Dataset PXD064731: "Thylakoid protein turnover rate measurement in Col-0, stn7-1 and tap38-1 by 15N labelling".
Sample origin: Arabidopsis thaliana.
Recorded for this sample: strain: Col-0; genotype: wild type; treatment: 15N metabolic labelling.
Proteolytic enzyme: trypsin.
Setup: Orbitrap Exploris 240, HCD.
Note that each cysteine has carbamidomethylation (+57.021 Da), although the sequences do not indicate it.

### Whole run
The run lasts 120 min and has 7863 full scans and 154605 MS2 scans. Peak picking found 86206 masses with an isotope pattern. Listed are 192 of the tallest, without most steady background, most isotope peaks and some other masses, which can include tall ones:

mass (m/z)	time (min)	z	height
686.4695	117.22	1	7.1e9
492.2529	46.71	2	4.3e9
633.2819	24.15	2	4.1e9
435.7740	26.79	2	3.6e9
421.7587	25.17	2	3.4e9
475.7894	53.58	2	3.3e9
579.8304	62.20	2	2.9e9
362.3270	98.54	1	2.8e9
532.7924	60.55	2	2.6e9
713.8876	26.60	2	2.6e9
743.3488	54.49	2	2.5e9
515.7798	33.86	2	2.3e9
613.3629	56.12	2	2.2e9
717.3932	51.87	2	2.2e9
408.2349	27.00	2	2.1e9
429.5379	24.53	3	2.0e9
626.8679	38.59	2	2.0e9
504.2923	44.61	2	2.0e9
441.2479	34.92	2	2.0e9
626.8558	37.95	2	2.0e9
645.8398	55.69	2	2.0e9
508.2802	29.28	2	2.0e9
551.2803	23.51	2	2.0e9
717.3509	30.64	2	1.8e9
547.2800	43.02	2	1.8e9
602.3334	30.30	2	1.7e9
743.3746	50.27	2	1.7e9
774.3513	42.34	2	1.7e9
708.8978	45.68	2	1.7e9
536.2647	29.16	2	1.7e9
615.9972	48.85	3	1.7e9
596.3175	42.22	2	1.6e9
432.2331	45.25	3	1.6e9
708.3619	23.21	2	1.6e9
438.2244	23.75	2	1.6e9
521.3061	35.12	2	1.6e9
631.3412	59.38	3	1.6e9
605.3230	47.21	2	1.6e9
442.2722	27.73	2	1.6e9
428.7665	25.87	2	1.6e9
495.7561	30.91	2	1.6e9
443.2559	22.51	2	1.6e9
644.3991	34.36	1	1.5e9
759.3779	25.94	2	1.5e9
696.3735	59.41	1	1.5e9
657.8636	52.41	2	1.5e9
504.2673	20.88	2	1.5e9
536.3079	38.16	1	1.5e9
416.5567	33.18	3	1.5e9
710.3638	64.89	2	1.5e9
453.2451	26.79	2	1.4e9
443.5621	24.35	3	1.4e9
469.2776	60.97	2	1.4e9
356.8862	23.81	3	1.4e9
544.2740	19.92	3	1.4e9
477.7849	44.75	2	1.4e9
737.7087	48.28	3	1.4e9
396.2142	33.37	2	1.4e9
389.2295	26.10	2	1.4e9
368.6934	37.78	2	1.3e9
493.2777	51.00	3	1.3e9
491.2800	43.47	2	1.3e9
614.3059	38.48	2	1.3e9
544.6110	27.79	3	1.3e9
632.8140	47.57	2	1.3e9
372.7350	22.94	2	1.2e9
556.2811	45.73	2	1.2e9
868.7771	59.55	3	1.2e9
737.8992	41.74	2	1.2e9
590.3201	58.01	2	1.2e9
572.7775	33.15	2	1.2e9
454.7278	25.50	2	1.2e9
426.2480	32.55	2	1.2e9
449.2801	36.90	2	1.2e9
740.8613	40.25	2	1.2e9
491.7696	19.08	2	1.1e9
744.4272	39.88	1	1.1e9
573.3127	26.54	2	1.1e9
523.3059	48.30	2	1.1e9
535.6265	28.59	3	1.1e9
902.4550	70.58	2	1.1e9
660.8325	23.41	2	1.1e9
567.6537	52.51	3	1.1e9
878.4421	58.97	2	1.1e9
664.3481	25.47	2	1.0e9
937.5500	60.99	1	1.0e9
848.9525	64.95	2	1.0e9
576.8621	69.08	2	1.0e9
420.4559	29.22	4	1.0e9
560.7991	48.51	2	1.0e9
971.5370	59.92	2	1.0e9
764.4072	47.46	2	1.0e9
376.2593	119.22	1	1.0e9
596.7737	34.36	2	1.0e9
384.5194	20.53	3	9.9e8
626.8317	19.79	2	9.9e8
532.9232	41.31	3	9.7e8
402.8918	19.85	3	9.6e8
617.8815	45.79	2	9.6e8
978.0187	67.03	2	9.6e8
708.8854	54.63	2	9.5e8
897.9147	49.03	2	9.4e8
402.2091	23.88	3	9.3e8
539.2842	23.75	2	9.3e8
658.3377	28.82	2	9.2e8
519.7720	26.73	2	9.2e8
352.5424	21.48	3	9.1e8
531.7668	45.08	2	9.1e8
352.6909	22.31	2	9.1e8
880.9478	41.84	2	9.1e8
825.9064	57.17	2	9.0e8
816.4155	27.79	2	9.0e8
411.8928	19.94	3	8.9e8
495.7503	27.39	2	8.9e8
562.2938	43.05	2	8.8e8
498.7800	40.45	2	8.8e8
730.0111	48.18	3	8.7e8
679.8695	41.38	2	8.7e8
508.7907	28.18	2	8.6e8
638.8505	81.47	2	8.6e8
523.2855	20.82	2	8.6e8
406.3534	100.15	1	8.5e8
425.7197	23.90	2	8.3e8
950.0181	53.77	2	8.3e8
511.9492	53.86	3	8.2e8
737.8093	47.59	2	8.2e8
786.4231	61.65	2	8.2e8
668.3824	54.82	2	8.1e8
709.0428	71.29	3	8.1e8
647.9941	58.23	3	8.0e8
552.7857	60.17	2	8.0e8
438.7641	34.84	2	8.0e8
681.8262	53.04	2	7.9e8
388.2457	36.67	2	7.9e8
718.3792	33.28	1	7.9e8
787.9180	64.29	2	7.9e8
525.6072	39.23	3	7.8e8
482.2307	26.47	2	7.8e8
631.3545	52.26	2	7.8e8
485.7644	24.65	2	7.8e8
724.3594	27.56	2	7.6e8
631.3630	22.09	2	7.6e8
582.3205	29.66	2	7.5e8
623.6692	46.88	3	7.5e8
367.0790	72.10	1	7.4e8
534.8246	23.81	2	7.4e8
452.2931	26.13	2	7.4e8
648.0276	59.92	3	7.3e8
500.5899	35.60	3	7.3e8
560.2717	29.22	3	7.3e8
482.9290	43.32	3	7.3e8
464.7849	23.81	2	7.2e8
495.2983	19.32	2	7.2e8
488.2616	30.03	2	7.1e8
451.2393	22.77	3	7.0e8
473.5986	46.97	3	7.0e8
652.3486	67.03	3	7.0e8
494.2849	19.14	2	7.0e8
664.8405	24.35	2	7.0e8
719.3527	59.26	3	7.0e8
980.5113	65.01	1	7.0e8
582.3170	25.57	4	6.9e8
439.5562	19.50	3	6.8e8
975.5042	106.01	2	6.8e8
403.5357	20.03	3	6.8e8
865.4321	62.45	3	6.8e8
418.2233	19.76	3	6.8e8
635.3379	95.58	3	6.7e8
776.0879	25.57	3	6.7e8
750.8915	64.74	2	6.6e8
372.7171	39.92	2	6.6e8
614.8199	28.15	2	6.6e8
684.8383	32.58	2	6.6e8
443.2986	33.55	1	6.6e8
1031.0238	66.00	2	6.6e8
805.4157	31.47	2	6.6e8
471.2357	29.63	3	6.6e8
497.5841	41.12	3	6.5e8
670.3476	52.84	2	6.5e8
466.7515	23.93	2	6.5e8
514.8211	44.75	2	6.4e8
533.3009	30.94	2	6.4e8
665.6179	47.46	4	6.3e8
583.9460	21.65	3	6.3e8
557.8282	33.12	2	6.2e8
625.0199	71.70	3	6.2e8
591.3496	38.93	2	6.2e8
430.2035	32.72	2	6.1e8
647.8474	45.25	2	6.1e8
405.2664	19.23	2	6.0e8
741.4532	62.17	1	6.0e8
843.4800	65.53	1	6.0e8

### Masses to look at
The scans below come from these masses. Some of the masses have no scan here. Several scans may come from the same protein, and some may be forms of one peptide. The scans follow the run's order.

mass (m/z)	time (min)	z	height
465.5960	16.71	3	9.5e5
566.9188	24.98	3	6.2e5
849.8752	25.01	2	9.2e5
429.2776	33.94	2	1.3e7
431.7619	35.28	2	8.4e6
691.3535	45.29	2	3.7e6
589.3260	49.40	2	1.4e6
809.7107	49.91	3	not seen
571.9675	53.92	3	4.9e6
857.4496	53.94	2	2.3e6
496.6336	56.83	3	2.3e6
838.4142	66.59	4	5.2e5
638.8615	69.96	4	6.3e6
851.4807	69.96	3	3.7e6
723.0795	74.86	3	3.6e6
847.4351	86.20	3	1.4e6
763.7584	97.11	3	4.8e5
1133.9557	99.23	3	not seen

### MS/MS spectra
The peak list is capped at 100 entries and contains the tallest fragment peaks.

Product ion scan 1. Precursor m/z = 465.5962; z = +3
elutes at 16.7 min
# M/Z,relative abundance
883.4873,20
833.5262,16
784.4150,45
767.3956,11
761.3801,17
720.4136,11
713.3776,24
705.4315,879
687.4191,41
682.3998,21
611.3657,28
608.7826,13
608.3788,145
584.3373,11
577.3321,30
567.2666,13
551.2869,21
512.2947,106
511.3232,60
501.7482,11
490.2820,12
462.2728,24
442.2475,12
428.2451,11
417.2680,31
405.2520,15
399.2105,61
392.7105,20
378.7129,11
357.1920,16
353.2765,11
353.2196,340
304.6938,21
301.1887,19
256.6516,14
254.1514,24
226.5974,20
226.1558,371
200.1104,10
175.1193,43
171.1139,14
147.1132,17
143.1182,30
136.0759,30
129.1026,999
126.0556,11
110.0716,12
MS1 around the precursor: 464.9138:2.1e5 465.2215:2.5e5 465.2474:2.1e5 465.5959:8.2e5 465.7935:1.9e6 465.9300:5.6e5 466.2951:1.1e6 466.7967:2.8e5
Peptide matches:
- KRPMAEAVLSHR | probable, 90%
Fragment assignments: y1 +R 175.1193, y3 +SH 399.2105, y3++ 200.1104, y4 +L 512.2947, y4++ 256.6516, y5 +V 611.3657, y6 +A 682.3998, b5 584.3373, b6 +E 713.3776, b6++ 357.1920, b7 +A 784.4150, b7++ 392.7105, b8 +V 883.4873, b8++ 442.2475, b7-NH3 767.3956, H immonium 110.0716

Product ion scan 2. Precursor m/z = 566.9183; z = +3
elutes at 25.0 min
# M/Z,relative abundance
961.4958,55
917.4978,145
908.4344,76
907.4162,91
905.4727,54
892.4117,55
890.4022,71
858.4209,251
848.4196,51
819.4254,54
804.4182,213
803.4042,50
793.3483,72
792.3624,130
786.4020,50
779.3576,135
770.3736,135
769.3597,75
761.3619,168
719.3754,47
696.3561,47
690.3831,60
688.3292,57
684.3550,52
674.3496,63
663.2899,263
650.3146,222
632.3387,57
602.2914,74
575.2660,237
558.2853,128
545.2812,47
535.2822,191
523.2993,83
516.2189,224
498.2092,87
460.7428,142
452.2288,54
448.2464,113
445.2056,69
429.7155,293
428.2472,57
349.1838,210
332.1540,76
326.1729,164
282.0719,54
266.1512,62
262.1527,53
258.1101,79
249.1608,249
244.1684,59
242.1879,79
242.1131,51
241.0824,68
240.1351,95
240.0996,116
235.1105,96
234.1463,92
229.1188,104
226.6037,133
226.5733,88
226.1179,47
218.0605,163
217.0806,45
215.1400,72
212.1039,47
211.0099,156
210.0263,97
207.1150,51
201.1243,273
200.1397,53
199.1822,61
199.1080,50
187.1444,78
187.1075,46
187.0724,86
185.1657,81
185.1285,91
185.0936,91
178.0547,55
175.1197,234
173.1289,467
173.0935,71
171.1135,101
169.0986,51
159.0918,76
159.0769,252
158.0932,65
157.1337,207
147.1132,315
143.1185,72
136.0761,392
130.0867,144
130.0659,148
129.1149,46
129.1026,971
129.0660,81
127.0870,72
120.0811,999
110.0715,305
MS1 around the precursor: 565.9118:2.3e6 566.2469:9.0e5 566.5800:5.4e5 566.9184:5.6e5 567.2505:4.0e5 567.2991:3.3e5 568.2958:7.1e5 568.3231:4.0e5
Peptide matches:
- HGSSFFEQEDSVSSR | confident, 99%
Fragment assignments: y1 +R 175.1197, y2 +S 262.1527, y3 +S 349.1838, y4 +V 448.2464, y5 +S 535.2822, y6 +D 650.3146, y7 +E 779.3576, y8 +Q 907.4162, b5 516.2189, b6 +F 663.2899, b6++ 332.1540, y1-NH3 158.0932, y8-NH3 890.4022, y8-H2O++ 445.2056, b5-H2O 498.2092, H immonium 110.0715, F immonium 120.0811, R immonium 129.1149

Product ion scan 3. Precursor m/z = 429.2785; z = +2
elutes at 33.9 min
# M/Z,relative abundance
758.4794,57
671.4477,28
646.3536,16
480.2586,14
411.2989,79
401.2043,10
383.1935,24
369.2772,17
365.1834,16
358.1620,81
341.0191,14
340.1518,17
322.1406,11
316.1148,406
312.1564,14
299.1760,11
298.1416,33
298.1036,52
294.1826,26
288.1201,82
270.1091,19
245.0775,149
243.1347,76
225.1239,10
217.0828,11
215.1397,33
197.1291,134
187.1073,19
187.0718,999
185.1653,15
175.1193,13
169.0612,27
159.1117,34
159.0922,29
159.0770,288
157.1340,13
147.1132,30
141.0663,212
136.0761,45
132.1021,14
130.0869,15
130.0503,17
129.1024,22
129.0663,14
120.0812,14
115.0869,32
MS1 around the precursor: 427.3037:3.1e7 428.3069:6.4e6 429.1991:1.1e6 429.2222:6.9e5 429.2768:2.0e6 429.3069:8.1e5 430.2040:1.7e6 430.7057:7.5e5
Peptide matches:
- VSGLQLLK | possible, 45%
- another sequence or form | possible, 55%
Fragment assignments: y1 +K 147.1132, y6 671.4477, y7 +S 758.4794, b2 +VS 187.1073, y1-H2O 129.1024, y1-NH3 130.0869, a2 159.1117

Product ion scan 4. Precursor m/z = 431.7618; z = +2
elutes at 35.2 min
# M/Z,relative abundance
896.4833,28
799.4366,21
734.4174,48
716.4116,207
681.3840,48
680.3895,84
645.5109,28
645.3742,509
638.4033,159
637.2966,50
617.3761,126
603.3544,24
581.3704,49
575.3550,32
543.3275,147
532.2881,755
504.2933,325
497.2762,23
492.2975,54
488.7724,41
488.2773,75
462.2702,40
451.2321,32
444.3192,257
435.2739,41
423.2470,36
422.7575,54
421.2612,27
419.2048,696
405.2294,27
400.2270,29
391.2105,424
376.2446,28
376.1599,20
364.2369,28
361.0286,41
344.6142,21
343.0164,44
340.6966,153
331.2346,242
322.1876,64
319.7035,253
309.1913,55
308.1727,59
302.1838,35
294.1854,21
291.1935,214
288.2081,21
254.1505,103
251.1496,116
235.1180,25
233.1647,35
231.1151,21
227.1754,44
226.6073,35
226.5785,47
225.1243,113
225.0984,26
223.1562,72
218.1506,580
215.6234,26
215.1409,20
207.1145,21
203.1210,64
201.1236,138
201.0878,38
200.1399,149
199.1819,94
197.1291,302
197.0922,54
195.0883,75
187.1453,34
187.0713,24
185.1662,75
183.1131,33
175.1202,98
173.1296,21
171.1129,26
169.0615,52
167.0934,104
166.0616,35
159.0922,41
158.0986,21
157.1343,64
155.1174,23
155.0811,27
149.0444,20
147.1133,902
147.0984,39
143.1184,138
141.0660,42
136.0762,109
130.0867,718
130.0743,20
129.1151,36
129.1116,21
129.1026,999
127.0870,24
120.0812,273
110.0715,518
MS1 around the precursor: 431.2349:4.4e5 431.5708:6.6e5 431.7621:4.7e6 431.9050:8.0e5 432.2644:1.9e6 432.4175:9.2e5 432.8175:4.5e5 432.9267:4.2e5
Peptide matches:
- (pyro)-QLGHLLAK | confident, 99%
Fragment assignments: y1 +K 147.1133, y2 +A 218.1506, y3 +L 331.2346, y4 +L 444.3192, y5++ +H 291.1935, y6 +G 638.4033, y6++ 319.7035, y7++ +L 376.2446, b2 +(pyro)-QL 225.1243, b4 +GH 419.2048, b5 +L 532.2881, b6 +L 645.3742, b7 +A 716.4116, y1-H2O 129.1026, y1-NH3 130.0867, y2-H2O 200.1399, y2-NH3 201.1236, b2-H2O 207.1145, a2 197.1291, a3 254.1505, a4 391.2105, a5 504.2933, a6 617.3761, precursor-H2O++ 422.7575, precursor-NH3++ 423.2470, internal LG-CO 143.1184, internal GH-CO 167.0934, internal LG 171.1129, internal GH 195.0883, internal LL-CO 199.1819, internal HL-CO 223.1562, internal LL 227.1754, internal HL 251.1496, internal LGH 308.1727, internal HLL 364.2369, internal HLLA 435.2739, H immonium 110.0715

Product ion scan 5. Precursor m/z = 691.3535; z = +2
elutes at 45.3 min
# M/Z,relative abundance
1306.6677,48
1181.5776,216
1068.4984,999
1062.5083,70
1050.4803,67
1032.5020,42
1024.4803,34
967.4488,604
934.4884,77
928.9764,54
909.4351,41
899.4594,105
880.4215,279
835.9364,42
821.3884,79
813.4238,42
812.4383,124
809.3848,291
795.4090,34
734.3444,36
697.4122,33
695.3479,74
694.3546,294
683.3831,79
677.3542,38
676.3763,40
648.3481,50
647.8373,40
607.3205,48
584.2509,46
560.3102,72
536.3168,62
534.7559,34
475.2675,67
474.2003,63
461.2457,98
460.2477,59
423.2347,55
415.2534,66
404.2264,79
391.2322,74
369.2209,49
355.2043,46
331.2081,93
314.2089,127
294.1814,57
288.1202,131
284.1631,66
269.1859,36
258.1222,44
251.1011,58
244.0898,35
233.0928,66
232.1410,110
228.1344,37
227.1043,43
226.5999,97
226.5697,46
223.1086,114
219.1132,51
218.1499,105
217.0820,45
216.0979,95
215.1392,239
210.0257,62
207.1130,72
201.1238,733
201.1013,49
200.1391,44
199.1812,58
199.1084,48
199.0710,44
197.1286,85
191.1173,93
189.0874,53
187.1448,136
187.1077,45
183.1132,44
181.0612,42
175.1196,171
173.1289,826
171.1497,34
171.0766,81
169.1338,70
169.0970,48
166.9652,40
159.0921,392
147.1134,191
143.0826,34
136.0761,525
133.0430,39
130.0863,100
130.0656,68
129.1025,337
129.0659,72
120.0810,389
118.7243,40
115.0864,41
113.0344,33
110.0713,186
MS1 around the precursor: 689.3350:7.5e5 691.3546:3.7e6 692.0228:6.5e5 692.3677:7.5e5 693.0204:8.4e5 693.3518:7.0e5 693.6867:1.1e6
Peptide matches:
- SLITSADSFEVGR | confident, 99%
Fragment assignments: y1 +R 175.1196, y2 +G 232.1410, y3 +V 331.2081, y4 +E 460.2477, y5 +F 607.3205, y6 +S 694.3546, y7 +D 809.3848, y8 +A 880.4215, y9 +S 967.4488, y10 +T 1068.4984, y10++ 534.7559, y11 +I 1181.5776, y12++ +L 647.8373, b2 +SL 201.1238, b3 +I 314.2089, b4 +T 415.2534, y10-H2O 1050.4803, b2-H2O 183.1132, a2 173.1289, internal TS-H2O 171.0766, internal IT-CO 187.1448, internal TS 189.0874, internal IT-H2O 197.1286, internal IT 215.1392, F immonium 120.0810

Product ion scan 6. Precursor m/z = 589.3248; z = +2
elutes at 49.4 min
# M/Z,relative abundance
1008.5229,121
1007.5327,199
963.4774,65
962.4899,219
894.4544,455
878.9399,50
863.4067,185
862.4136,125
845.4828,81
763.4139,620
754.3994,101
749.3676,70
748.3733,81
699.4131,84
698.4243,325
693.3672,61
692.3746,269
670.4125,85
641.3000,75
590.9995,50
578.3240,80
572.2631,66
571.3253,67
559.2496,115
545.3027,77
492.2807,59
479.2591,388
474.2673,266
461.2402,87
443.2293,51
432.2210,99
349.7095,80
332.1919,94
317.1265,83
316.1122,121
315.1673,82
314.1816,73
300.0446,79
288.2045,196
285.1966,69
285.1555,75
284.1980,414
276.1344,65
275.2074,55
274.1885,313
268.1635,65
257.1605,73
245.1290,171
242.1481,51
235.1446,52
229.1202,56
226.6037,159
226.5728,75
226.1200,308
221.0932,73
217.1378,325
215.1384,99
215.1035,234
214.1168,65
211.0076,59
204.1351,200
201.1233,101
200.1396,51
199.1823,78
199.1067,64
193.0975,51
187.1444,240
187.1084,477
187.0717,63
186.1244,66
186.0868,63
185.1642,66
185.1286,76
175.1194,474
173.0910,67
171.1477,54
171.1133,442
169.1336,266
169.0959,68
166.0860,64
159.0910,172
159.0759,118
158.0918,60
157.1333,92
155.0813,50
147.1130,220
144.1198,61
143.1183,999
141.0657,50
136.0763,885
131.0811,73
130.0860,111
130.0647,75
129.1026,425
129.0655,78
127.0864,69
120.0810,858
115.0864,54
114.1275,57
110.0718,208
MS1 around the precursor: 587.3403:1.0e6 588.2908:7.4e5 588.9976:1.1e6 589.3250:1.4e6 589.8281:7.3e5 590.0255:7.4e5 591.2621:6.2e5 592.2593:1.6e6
Peptide matches:
- GILMANVFQGK | confident, 99%
Fragment assignments: y1 +K 147.1130, y2 +G 204.1351, y3 +Q 332.1919, y4 +F 479.2591, y5 +V 578.3240, y6 +N 692.3746, y7 +A 763.4139, y8 +M 894.4544, y9 +L 1007.5327, b2 +GI 171.1133, b3 +L 284.1980, y1-H2O 129.1026, y1-NH3 130.0860, y2-H2O 186.1244, y2-NH3 187.1084, y3-H2O 314.1816, y3-NH3 315.1673, a2 143.1183, internal ANV 285.1555, internal MAN 317.1265, F immonium 120.0810, a2 isotope 144.1198

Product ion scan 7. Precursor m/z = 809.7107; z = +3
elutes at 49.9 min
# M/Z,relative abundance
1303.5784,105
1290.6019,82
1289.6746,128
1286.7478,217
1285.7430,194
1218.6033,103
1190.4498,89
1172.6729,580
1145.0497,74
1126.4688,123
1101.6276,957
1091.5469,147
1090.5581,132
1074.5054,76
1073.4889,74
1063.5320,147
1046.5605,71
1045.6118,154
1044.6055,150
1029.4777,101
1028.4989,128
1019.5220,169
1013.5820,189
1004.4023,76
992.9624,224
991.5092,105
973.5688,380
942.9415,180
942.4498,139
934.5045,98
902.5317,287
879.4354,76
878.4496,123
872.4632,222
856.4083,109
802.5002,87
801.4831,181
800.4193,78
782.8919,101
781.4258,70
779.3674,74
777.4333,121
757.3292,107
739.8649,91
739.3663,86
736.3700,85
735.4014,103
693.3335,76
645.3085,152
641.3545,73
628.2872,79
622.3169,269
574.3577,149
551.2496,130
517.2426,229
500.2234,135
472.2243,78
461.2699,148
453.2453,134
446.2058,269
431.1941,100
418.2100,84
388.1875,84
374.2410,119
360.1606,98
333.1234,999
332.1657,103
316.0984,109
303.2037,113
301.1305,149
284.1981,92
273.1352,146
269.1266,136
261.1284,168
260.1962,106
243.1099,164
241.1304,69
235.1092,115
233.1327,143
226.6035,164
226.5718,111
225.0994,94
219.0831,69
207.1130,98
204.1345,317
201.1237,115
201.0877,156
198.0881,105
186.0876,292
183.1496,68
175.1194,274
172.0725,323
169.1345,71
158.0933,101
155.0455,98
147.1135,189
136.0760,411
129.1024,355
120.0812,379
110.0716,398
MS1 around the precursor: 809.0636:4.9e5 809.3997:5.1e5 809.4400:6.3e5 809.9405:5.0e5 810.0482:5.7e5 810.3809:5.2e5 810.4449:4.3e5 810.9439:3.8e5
Peptide matches:
- GNAEATGDFSGMAQAFHISSTTAR | confident, 99%
Fragment assignments: y1 +R 175.1194, y6 622.3169, y7 +I 735.4014, y8 +H 872.4632, y9 +F 1019.5220, y10 +A 1090.5581, y11 +Q 1218.6033, y12 +A 1289.6746, y14++ +GM 739.3663, y15++ +S 782.8919, y16++ +F 856.4083, y18++ +GD 942.4498, y19++ +T 992.9624, y20++ +A 1028.4989, b2 +GN 172.0725, b3 +A 243.1099, y1-NH3 158.0933, b2-NH3 155.0455, b3-H2O 225.0994, internal AQAF 418.2100, H immonium 110.0716, F immonium 120.0812, y14++ isotope 739.8649

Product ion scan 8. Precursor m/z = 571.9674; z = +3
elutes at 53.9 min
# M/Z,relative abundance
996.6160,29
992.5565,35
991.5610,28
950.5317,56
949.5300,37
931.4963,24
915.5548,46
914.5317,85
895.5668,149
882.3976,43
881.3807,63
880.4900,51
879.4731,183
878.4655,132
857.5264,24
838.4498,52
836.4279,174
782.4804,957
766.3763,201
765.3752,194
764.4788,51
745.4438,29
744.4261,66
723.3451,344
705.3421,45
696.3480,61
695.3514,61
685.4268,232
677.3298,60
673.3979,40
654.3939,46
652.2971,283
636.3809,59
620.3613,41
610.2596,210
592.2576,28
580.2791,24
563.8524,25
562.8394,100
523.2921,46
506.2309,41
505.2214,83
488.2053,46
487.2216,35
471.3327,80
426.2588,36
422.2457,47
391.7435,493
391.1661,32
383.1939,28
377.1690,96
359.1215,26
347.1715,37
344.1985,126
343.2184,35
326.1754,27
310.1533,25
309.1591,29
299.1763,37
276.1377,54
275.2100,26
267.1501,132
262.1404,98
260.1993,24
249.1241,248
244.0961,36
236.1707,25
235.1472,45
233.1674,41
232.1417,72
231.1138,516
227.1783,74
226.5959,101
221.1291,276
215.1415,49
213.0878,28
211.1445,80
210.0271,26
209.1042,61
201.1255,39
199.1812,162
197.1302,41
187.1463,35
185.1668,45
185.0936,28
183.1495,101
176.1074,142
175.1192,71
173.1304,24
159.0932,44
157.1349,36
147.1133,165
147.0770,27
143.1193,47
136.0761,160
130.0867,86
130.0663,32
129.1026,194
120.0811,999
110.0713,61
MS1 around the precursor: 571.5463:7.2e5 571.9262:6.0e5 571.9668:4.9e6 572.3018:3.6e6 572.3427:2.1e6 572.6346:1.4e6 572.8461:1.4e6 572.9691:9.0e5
Peptide matches:
- AHTDAGGIILLFQDDK | probable, 95%
- AHTDAGGLILLFQDDK | unlikely, 5%
The I/L forms fit the peaks equally well.
Fragment assignments (first sequence): y1 +K 147.1133, y2 +D 262.1404, y3 +D 377.1690, y5 +FQ 652.2971, y6 +L 765.3752, y6++ 383.1939, y7 +L 878.4655, b2 +AH 209.1042, b3 +T 310.1533, b7 610.2596, b8 +I 723.3451, b9 +I 836.4279, y1-H2O 129.1026, y1-NH3 130.0867, y4-H2O 487.2216, y4-NH3 488.2053, b10-H2O 931.4963, a8 695.3514, internal DAG 244.0961, internal QDD 359.1215, H immonium 110.0713, F immonium 120.0811

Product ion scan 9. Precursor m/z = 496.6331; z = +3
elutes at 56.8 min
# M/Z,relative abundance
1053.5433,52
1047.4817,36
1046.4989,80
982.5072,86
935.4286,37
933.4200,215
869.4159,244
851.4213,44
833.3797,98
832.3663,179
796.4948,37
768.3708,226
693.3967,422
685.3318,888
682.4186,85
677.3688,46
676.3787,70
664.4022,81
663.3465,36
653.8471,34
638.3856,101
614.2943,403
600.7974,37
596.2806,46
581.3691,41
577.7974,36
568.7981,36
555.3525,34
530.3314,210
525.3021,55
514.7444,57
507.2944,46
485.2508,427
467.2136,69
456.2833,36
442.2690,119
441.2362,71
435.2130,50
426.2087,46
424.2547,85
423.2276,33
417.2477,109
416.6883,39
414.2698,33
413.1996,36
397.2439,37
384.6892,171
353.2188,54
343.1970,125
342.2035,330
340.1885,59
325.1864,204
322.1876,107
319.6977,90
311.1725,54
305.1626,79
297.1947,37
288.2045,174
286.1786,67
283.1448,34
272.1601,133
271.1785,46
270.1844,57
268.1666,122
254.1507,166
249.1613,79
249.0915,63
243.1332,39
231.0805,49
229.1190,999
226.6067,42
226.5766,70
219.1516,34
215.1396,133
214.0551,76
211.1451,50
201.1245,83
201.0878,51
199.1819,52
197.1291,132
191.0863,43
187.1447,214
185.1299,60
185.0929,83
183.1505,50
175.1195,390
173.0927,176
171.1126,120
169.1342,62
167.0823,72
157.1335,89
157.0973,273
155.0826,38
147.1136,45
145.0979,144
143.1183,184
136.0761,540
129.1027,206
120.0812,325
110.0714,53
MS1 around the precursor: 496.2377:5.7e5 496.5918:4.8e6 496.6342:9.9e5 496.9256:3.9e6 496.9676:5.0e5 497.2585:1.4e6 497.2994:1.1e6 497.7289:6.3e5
Peptide matches:
- KLPLETIYLEIR | confident, 99%
Fragment assignments: y1 +R 175.1195, y2 +I 288.2045, y3 +E 417.2477, y4 +L 530.3314, y5 +Y 693.3967, b5 581.3691, b6 +T 682.4186, y2-NH3 271.1785, b6-H2O 664.4022, Y immonium 136.0761

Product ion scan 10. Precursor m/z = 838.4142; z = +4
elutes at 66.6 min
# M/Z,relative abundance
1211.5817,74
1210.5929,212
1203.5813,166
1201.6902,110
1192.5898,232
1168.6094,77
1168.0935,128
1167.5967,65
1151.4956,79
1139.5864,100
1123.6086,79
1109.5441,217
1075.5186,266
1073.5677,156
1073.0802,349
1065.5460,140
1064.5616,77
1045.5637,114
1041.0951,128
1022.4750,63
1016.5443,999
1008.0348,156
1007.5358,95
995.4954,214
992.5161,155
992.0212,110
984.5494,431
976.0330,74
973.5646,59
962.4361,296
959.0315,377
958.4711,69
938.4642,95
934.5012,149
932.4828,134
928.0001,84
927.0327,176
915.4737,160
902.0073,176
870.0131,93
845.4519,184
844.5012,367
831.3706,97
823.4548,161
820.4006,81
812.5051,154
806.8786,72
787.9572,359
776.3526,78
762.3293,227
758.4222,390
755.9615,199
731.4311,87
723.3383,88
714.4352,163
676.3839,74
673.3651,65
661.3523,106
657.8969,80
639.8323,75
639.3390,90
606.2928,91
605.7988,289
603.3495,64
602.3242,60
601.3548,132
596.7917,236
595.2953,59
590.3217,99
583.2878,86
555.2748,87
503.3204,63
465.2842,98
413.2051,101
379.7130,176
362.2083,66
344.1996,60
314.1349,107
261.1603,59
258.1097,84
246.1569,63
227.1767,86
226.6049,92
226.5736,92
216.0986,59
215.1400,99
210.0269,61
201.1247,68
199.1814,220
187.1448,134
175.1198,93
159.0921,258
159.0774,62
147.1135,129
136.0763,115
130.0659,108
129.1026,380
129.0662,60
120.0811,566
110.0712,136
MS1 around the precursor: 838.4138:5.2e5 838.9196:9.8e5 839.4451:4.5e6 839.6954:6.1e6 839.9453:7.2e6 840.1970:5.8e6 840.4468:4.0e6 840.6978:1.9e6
Peptide matches:
- IKDACENWGFFECVNHGISLELLDKVEK | probable, 90%
Fragment assignments: y1 +K 147.1135, y4 +KVE 503.3204, y6 +LD 731.4311, y8 +EL 973.5646, y17++ 992.0212, y18++ +F 1065.5460, y20++ +GF 1167.5967, b7 831.3706, y1-H2O 129.1026, y2-NH3++ 130.0659, H immonium 110.0712, F immonium 120.0811, W immonium 159.0921, y17++ isotope 992.5161, y20++ isotope 1168.0935

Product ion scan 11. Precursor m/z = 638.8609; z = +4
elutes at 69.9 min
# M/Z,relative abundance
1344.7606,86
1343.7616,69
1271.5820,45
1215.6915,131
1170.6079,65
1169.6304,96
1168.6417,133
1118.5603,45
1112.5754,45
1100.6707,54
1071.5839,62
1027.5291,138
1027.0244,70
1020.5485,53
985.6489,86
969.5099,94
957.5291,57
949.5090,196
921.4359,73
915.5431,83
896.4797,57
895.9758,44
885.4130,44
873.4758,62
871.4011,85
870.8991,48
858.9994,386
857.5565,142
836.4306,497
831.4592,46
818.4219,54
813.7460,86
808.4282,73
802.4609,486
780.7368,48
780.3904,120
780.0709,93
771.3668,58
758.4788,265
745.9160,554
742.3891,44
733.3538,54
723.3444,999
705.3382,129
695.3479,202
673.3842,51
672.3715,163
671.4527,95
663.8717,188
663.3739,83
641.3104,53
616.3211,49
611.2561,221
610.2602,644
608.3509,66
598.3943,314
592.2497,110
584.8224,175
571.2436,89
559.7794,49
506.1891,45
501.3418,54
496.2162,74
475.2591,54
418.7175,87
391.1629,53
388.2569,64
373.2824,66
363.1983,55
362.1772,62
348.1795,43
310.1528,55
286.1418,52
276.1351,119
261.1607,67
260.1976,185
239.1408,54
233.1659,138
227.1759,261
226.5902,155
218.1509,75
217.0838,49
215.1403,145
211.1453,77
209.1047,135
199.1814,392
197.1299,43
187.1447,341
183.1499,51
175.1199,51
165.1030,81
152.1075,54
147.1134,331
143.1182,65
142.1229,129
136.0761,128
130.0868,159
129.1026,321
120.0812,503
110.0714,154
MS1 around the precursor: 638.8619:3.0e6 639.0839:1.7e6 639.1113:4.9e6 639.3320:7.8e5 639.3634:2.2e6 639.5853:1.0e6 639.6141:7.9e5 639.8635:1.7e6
Against scan 8, the neutral mass is about 838.53 Da heavier. Shared peaks include that scan's b2, b3, b7, b8, b9 and y1. Moved by the same mass, divided by the ion's charge: scan 8's y2 to 1100.6707 (y10 here), y3 to 1215.6915 (y11 here), y6++ to 802.4609 (y14++ here).
Peptide matches:
- AHTDAGGIILLFQDDKVSGLQLLK | probable, 95%
- AHTDAGGLILLFQDDKVSGLQLLK | unlikely, 5%
The I/L forms fit the peaks equally well.
Fragment assignments (first sequence): y1 +K 147.1134, y2 +L 260.1976, y3 +L 373.2824, y3++ 187.1447, y4 +Q 501.3418, y6 +GL 671.4527, y7 +S 758.4788, y8 +V 857.5565, y9 +K 985.6489, y10 +D 1100.6707, y11 +D 1215.6915, y11++ 608.3509, y12 +Q 1343.7616, y13++ +F 745.9160, y14++ +L 802.4609, y15++ +L 858.9994, y16++ +I 915.5431, b2 +AH 209.1047, b3 +T 310.1528, b5 +DA 496.2162, b7 +GG 610.2602, b8 +I 723.3444, b8++ 362.1772, b9 +I 836.4306, b9++ 418.7175, b10 +L 949.5090, b10++ 475.2591, y1-H2O 129.1026, y1-NH3 130.0868, y12-H2O++ 663.3739, y12-NH3++ 663.8717, b7-H2O 592.2497, b8-H2O 705.3382, b9-H2O 818.4219, a8 695.3479, a9 808.4282, internal II-CO 199.1814, internal TD 217.0838, internal II 227.1759, internal LF-CO 233.1659, internal LF 261.1607, internal FQ 276.1351, internal FQD 391.1629, internal FQDD 506.1891, H immonium 110.0714, F immonium 120.0812, y12 isotope 1344.7606

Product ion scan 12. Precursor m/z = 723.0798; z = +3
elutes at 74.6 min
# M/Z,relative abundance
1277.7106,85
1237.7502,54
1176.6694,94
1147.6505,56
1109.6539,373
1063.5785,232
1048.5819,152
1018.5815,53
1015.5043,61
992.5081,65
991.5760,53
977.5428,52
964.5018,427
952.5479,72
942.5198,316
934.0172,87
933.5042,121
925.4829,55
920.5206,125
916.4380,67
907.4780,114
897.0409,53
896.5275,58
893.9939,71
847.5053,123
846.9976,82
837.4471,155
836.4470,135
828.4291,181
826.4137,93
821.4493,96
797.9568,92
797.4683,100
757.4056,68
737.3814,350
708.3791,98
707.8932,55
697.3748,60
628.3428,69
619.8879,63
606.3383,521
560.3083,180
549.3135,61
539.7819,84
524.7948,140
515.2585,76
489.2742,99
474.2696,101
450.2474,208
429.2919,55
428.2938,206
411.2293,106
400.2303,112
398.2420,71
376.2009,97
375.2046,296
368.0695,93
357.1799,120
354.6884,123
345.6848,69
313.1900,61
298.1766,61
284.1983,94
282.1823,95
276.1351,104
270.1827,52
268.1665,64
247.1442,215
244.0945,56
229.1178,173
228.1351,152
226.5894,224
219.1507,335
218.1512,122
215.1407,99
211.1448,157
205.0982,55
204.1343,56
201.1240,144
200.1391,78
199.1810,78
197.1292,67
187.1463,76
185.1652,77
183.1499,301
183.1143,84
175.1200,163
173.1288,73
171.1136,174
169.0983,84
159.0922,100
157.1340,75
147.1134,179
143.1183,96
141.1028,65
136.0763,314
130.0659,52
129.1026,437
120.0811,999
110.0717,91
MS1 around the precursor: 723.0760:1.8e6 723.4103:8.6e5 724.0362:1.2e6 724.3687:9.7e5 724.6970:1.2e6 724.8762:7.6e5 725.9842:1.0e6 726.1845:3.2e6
Peptide matches:
- LGLPISATHTLVGAVMGVGFAR | confident, 99%
Fragment assignments: y1 +R 175.1200, y4 +GFA 450.2474, y5 +V 549.3135, y6 +G 606.3383, y7 +M 737.3814, y8 +V 836.4470, y9 +A 907.4780, y10 +G 964.5018, y11 +V 1063.5785, y12 +L 1176.6694, y13 +T 1277.7106, y14++ +H 707.8932, y17++ +SAT 837.4471, y18++ +I 893.9939, y19++ +P 942.5198, b2 +LG 171.1136, b3 +L 284.1983, b10 991.5760, y3-NH3 376.2009, y17-H2O++ 828.4291, y19-H2O++ 933.5042, y19-NH3++ 934.0172, a2 143.1183, internal VGA 228.1351, internal GLP 268.1665, internal LVG 270.1827, internal GFA 276.1351, internal PIS 298.1766, internal VGFA 375.2046, H immonium 110.0717, F immonium 120.0811

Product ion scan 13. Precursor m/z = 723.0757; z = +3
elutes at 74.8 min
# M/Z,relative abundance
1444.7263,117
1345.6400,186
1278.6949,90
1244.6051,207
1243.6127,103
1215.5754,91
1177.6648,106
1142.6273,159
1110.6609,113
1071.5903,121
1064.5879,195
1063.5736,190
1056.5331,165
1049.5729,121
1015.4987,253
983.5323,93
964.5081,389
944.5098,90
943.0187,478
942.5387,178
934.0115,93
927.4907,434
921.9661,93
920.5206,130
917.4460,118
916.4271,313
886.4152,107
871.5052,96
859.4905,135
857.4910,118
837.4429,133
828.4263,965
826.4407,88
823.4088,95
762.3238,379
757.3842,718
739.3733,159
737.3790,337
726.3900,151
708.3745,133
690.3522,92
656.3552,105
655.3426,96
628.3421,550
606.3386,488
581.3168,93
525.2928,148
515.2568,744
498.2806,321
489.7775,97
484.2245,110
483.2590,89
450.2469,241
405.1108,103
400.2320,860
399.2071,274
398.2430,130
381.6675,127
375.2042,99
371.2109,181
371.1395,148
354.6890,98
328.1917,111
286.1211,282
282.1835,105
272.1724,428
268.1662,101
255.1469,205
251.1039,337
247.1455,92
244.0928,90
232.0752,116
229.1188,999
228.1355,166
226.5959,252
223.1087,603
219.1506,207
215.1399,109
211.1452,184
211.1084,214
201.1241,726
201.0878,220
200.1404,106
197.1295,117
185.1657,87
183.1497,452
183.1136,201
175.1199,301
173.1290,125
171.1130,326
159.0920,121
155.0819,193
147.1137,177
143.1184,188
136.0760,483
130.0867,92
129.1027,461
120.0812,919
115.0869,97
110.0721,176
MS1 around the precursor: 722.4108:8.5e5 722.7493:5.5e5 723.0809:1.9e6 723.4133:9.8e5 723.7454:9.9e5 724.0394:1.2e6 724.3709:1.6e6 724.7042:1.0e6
The same precursor as scan 12 and at about the same time. Recurring here: scan 12's b2, y1, y4, y6, y7, y10, y11 and y17++.
Peptide matches:
- LGLPISATHTLVGAVMGVGFAR | probable, 90%
Fragment assignments: y1 +R 175.1199, y4 +GFA 450.2469, y6 +GV 606.3386, y7 +M 737.3790, y10 +GAV 964.5081, y11 +V 1063.5736, y17++ 837.4429, b2 +LG 171.1130, b18++ 859.4905, a2 143.1184, internal VGA 228.1355, internal GLP 268.1662, internal VGFA 375.2042, H immonium 110.0721, F immonium 120.0812
Looks chimeric with: EVVPGMIVTGMEVAEIDGAPR (3+), giving b2 229.1188, y2 272.1724, y4 400.2320, y5 515.2568, y6 628.3421, b7 726.3900, y7 757.3842, y8 828.4263, y9 927.4907, b10 983.5323, y10 1056.5331, b12 1243.6127, y12 1244.6051, y13 1345.6400

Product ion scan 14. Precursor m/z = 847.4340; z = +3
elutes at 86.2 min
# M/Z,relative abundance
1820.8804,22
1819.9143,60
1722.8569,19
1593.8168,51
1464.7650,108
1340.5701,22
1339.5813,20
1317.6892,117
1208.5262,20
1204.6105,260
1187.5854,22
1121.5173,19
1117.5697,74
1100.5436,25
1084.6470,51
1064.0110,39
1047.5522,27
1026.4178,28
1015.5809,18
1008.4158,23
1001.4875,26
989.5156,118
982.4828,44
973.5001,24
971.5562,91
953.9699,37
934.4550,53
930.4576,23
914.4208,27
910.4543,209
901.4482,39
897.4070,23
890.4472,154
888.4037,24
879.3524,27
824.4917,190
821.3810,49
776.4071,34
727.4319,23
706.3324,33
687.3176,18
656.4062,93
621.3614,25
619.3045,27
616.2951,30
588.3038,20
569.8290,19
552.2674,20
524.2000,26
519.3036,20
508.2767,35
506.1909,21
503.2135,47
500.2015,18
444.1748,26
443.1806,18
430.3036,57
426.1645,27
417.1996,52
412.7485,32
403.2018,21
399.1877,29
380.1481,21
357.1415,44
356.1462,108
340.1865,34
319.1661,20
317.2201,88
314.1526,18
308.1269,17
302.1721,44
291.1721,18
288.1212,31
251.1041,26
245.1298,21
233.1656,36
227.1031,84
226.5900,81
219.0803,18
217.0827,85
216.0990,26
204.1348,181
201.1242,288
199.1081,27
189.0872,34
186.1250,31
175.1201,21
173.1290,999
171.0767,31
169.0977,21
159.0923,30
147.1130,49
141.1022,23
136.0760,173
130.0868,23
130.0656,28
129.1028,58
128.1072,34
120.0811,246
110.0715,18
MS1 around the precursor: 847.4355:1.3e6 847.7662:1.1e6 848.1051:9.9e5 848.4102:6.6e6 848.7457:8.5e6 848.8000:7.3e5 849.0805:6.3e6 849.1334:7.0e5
Peptide matches:
- MSIASFYNPGSDSVIFPAPELIGK | confident, 99%
Fragment assignments: y1 +K 147.1130, y2 +G 204.1348, y3 +I 317.2201, y4 +L 430.3036, y6 +PE 656.4062, y7 +A 727.4319, y8 +P 824.4917, y8++ 412.7485, y9 +F 971.5562, y10 +I 1084.6470, b2 +MS 219.0803, b4 +IA 403.2018, b8 914.4208, y1-H2O 129.1028, y1-NH3 130.0868, y2-H2O 186.1250, b3-H2O 314.1526, b13-H2O 1339.5813, internal PEL 340.1865, internal PGSD 357.1415, internal PGSDS 444.1748, internal PAPEL 508.2767, internal PAPELI 621.3614, F immonium 120.0811, Y immonium 136.0760

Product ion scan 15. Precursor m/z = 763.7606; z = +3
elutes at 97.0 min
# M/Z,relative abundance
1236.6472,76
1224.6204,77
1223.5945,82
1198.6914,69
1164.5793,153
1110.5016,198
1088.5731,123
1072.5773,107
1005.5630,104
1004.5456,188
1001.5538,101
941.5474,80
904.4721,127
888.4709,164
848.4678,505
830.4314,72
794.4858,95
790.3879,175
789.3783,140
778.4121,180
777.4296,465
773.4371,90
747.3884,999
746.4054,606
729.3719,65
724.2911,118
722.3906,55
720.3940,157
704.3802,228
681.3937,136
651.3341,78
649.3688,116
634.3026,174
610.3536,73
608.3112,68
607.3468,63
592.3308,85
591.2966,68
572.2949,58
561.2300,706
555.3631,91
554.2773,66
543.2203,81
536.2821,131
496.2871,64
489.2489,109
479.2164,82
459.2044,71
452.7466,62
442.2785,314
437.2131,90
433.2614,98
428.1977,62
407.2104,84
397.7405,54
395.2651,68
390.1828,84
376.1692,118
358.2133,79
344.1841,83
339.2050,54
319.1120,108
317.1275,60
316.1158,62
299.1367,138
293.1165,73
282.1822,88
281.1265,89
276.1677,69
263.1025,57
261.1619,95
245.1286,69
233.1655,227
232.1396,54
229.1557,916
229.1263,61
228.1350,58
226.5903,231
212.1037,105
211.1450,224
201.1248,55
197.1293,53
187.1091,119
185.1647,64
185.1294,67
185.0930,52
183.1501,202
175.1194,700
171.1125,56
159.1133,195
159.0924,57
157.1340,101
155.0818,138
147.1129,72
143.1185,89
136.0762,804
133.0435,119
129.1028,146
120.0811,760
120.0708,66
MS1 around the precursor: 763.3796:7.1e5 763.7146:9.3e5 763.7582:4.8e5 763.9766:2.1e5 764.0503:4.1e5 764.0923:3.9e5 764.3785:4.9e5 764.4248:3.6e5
Peptide matches:
- IFPIALSQALACGVAGAIVFDR | confident, 99%
Fragment assignments: y1 +R 175.1194, y3 +FD 437.2131, y4 +V 536.2821, y5 +I 649.3688, y6 +A 720.3940, y7 +G 777.4296, y8 +A 848.4678, y10 +GV 1004.5456, y11 +C 1164.5793, y21++ 1088.5731, b2 +IF 261.1619, b3 +P 358.2133, b9 941.5474, a2 233.1655, internal GVA 228.1350, internal PIA 282.1822, internal CGV 317.1275, internal PIAL 395.2651, internal PIALSQ 610.3536, F immonium 120.0811, C(cam) immonium 133.0435

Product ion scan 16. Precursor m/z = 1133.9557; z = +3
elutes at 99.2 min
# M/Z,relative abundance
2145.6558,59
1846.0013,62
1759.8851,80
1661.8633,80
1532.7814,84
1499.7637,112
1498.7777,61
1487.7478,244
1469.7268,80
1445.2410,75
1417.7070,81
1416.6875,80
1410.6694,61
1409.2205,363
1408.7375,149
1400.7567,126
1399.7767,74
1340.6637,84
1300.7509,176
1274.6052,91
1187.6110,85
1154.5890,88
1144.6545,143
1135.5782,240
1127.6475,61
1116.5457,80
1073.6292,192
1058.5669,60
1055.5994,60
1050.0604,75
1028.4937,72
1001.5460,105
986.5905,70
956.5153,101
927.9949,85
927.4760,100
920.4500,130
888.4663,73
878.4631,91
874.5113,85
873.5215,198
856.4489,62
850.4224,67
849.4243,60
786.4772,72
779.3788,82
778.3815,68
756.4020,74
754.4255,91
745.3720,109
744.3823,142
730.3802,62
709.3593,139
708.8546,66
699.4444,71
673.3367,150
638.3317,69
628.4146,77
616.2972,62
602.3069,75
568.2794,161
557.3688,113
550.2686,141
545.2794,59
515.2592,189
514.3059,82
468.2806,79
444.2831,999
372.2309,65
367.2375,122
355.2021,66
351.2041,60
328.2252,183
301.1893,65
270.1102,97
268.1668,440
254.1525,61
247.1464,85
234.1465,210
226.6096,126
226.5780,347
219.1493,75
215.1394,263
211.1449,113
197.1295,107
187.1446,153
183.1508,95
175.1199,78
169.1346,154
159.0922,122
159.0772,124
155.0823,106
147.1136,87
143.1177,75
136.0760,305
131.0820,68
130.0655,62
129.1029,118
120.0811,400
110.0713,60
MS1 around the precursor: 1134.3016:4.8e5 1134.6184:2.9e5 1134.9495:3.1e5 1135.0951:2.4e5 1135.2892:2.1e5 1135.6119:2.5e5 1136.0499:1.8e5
Peptide matches:
- FVYSAPNPGQAAAAAAPVAVFVGVASISSAALPLSK | probable, 90%
Fragment assignments: y1 +K 147.1136, y2 +S 234.1465, y4 +PL 444.2831, y5 +L 557.3688, y6 +A 628.4146, y7 +A 699.4444, y8 +S 786.4772, y9 +S 873.5215, y10 +I 986.5905, y11 +S 1073.6292, y12 +A 1144.6545, y14 +GV 1300.7509, b2 +FV 247.1464, b5 +YSA 568.2794, b7 +PN 779.3788, b13 1274.6052, b15 +AA 1416.6875, b16 +A 1487.7478, y1-H2O 129.1029, y11-H2O 1055.5994, y12-NH3 1127.6475, b5-H2O 550.2686, b16-H2O 1469.7268, a2 219.1493, internal APV 268.1668, internal PVAV 367.2375, internal PVAVF 514.3059, F immonium 120.0811, Y immonium 136.0760

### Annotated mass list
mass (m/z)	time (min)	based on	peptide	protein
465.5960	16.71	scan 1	KRPMAEAVLSHR	Protein kinase domain-containing protein (A0A178UAA2)
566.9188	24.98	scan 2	HGSSFFEQEDSVSSR	RTNLB8
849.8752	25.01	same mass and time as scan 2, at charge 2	HGSSFFEQEDSVSSR	RTNLB8
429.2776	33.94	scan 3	VSGLQLLK (only a guess)	ACO4 (or a close relative), if the peptide is right
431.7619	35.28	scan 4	(pyro)-QLGHLLAK	PHT2-1
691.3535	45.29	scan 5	SLITSADSFEVGR	Protein kinase domain-containing protein (A0A178UAA2)
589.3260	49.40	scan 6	GILMANVFQGK	PHT2-1
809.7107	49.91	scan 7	GNAEATGDFSGMAQAFHISSTTAR	PHT2-1
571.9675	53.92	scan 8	AHTDAGGIILLFQDDK	ACO4 (or a close relative)
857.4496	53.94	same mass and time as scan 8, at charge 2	AHTDAGGIILLFQDDK	ACO4 (or a close relative)
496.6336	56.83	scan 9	KLPLETIYLEIR	At2g05830
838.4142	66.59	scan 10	IKDACENWGFFECVNHGISLELLDKVEK	ACO4
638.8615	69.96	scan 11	AHTDAGGIILLFQDDKVSGLQLLK	ACO4 (or a close relative)
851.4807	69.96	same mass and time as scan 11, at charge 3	AHTDAGGIILLFQDDKVSGLQLLK	ACO4 (or a close relative)
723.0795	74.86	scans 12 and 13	LGLPISATHTLVGAVMGVGFAR	PHT2-1
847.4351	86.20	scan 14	MSIASFYNPGSDSVIFPAPELIGK	ACO4
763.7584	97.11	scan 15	IFPIALSQALACGVAGAIVFDR	PHT2-1
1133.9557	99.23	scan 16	FVYSAPNPGQAAAAAAPVAVFVGVASISSAALPLSK	PHT2-1

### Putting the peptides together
- Scans 1 and 5: 2 peptides of Protein kinase domain-containing protein (AXX17_At5g16450, A0A178UAA2). These scans cover residues 52-64 and 451-462 of its 468 residues.
- Scans 4, 6, 7, 12, 13, 15 and 16: 6 peptides of Inorganic phosphate transporter 2-1, chloroplastic (PHT2-1, Q38954). These scans cover residues 103-126, 221-231, 316-373, 378-385 and 523-544 of its 587 residues.
- Scans 8, 10, 11 and 14: 4 peptides of 1-aminocyclopropane-1-carboxylate oxidase 4 (ACO4, Q06588). These scans cover residues 24-51, 176-199 and 246-269 of its 323 residues. 2 of the peptides could also come from a close relative. Scan 3 may belong here too.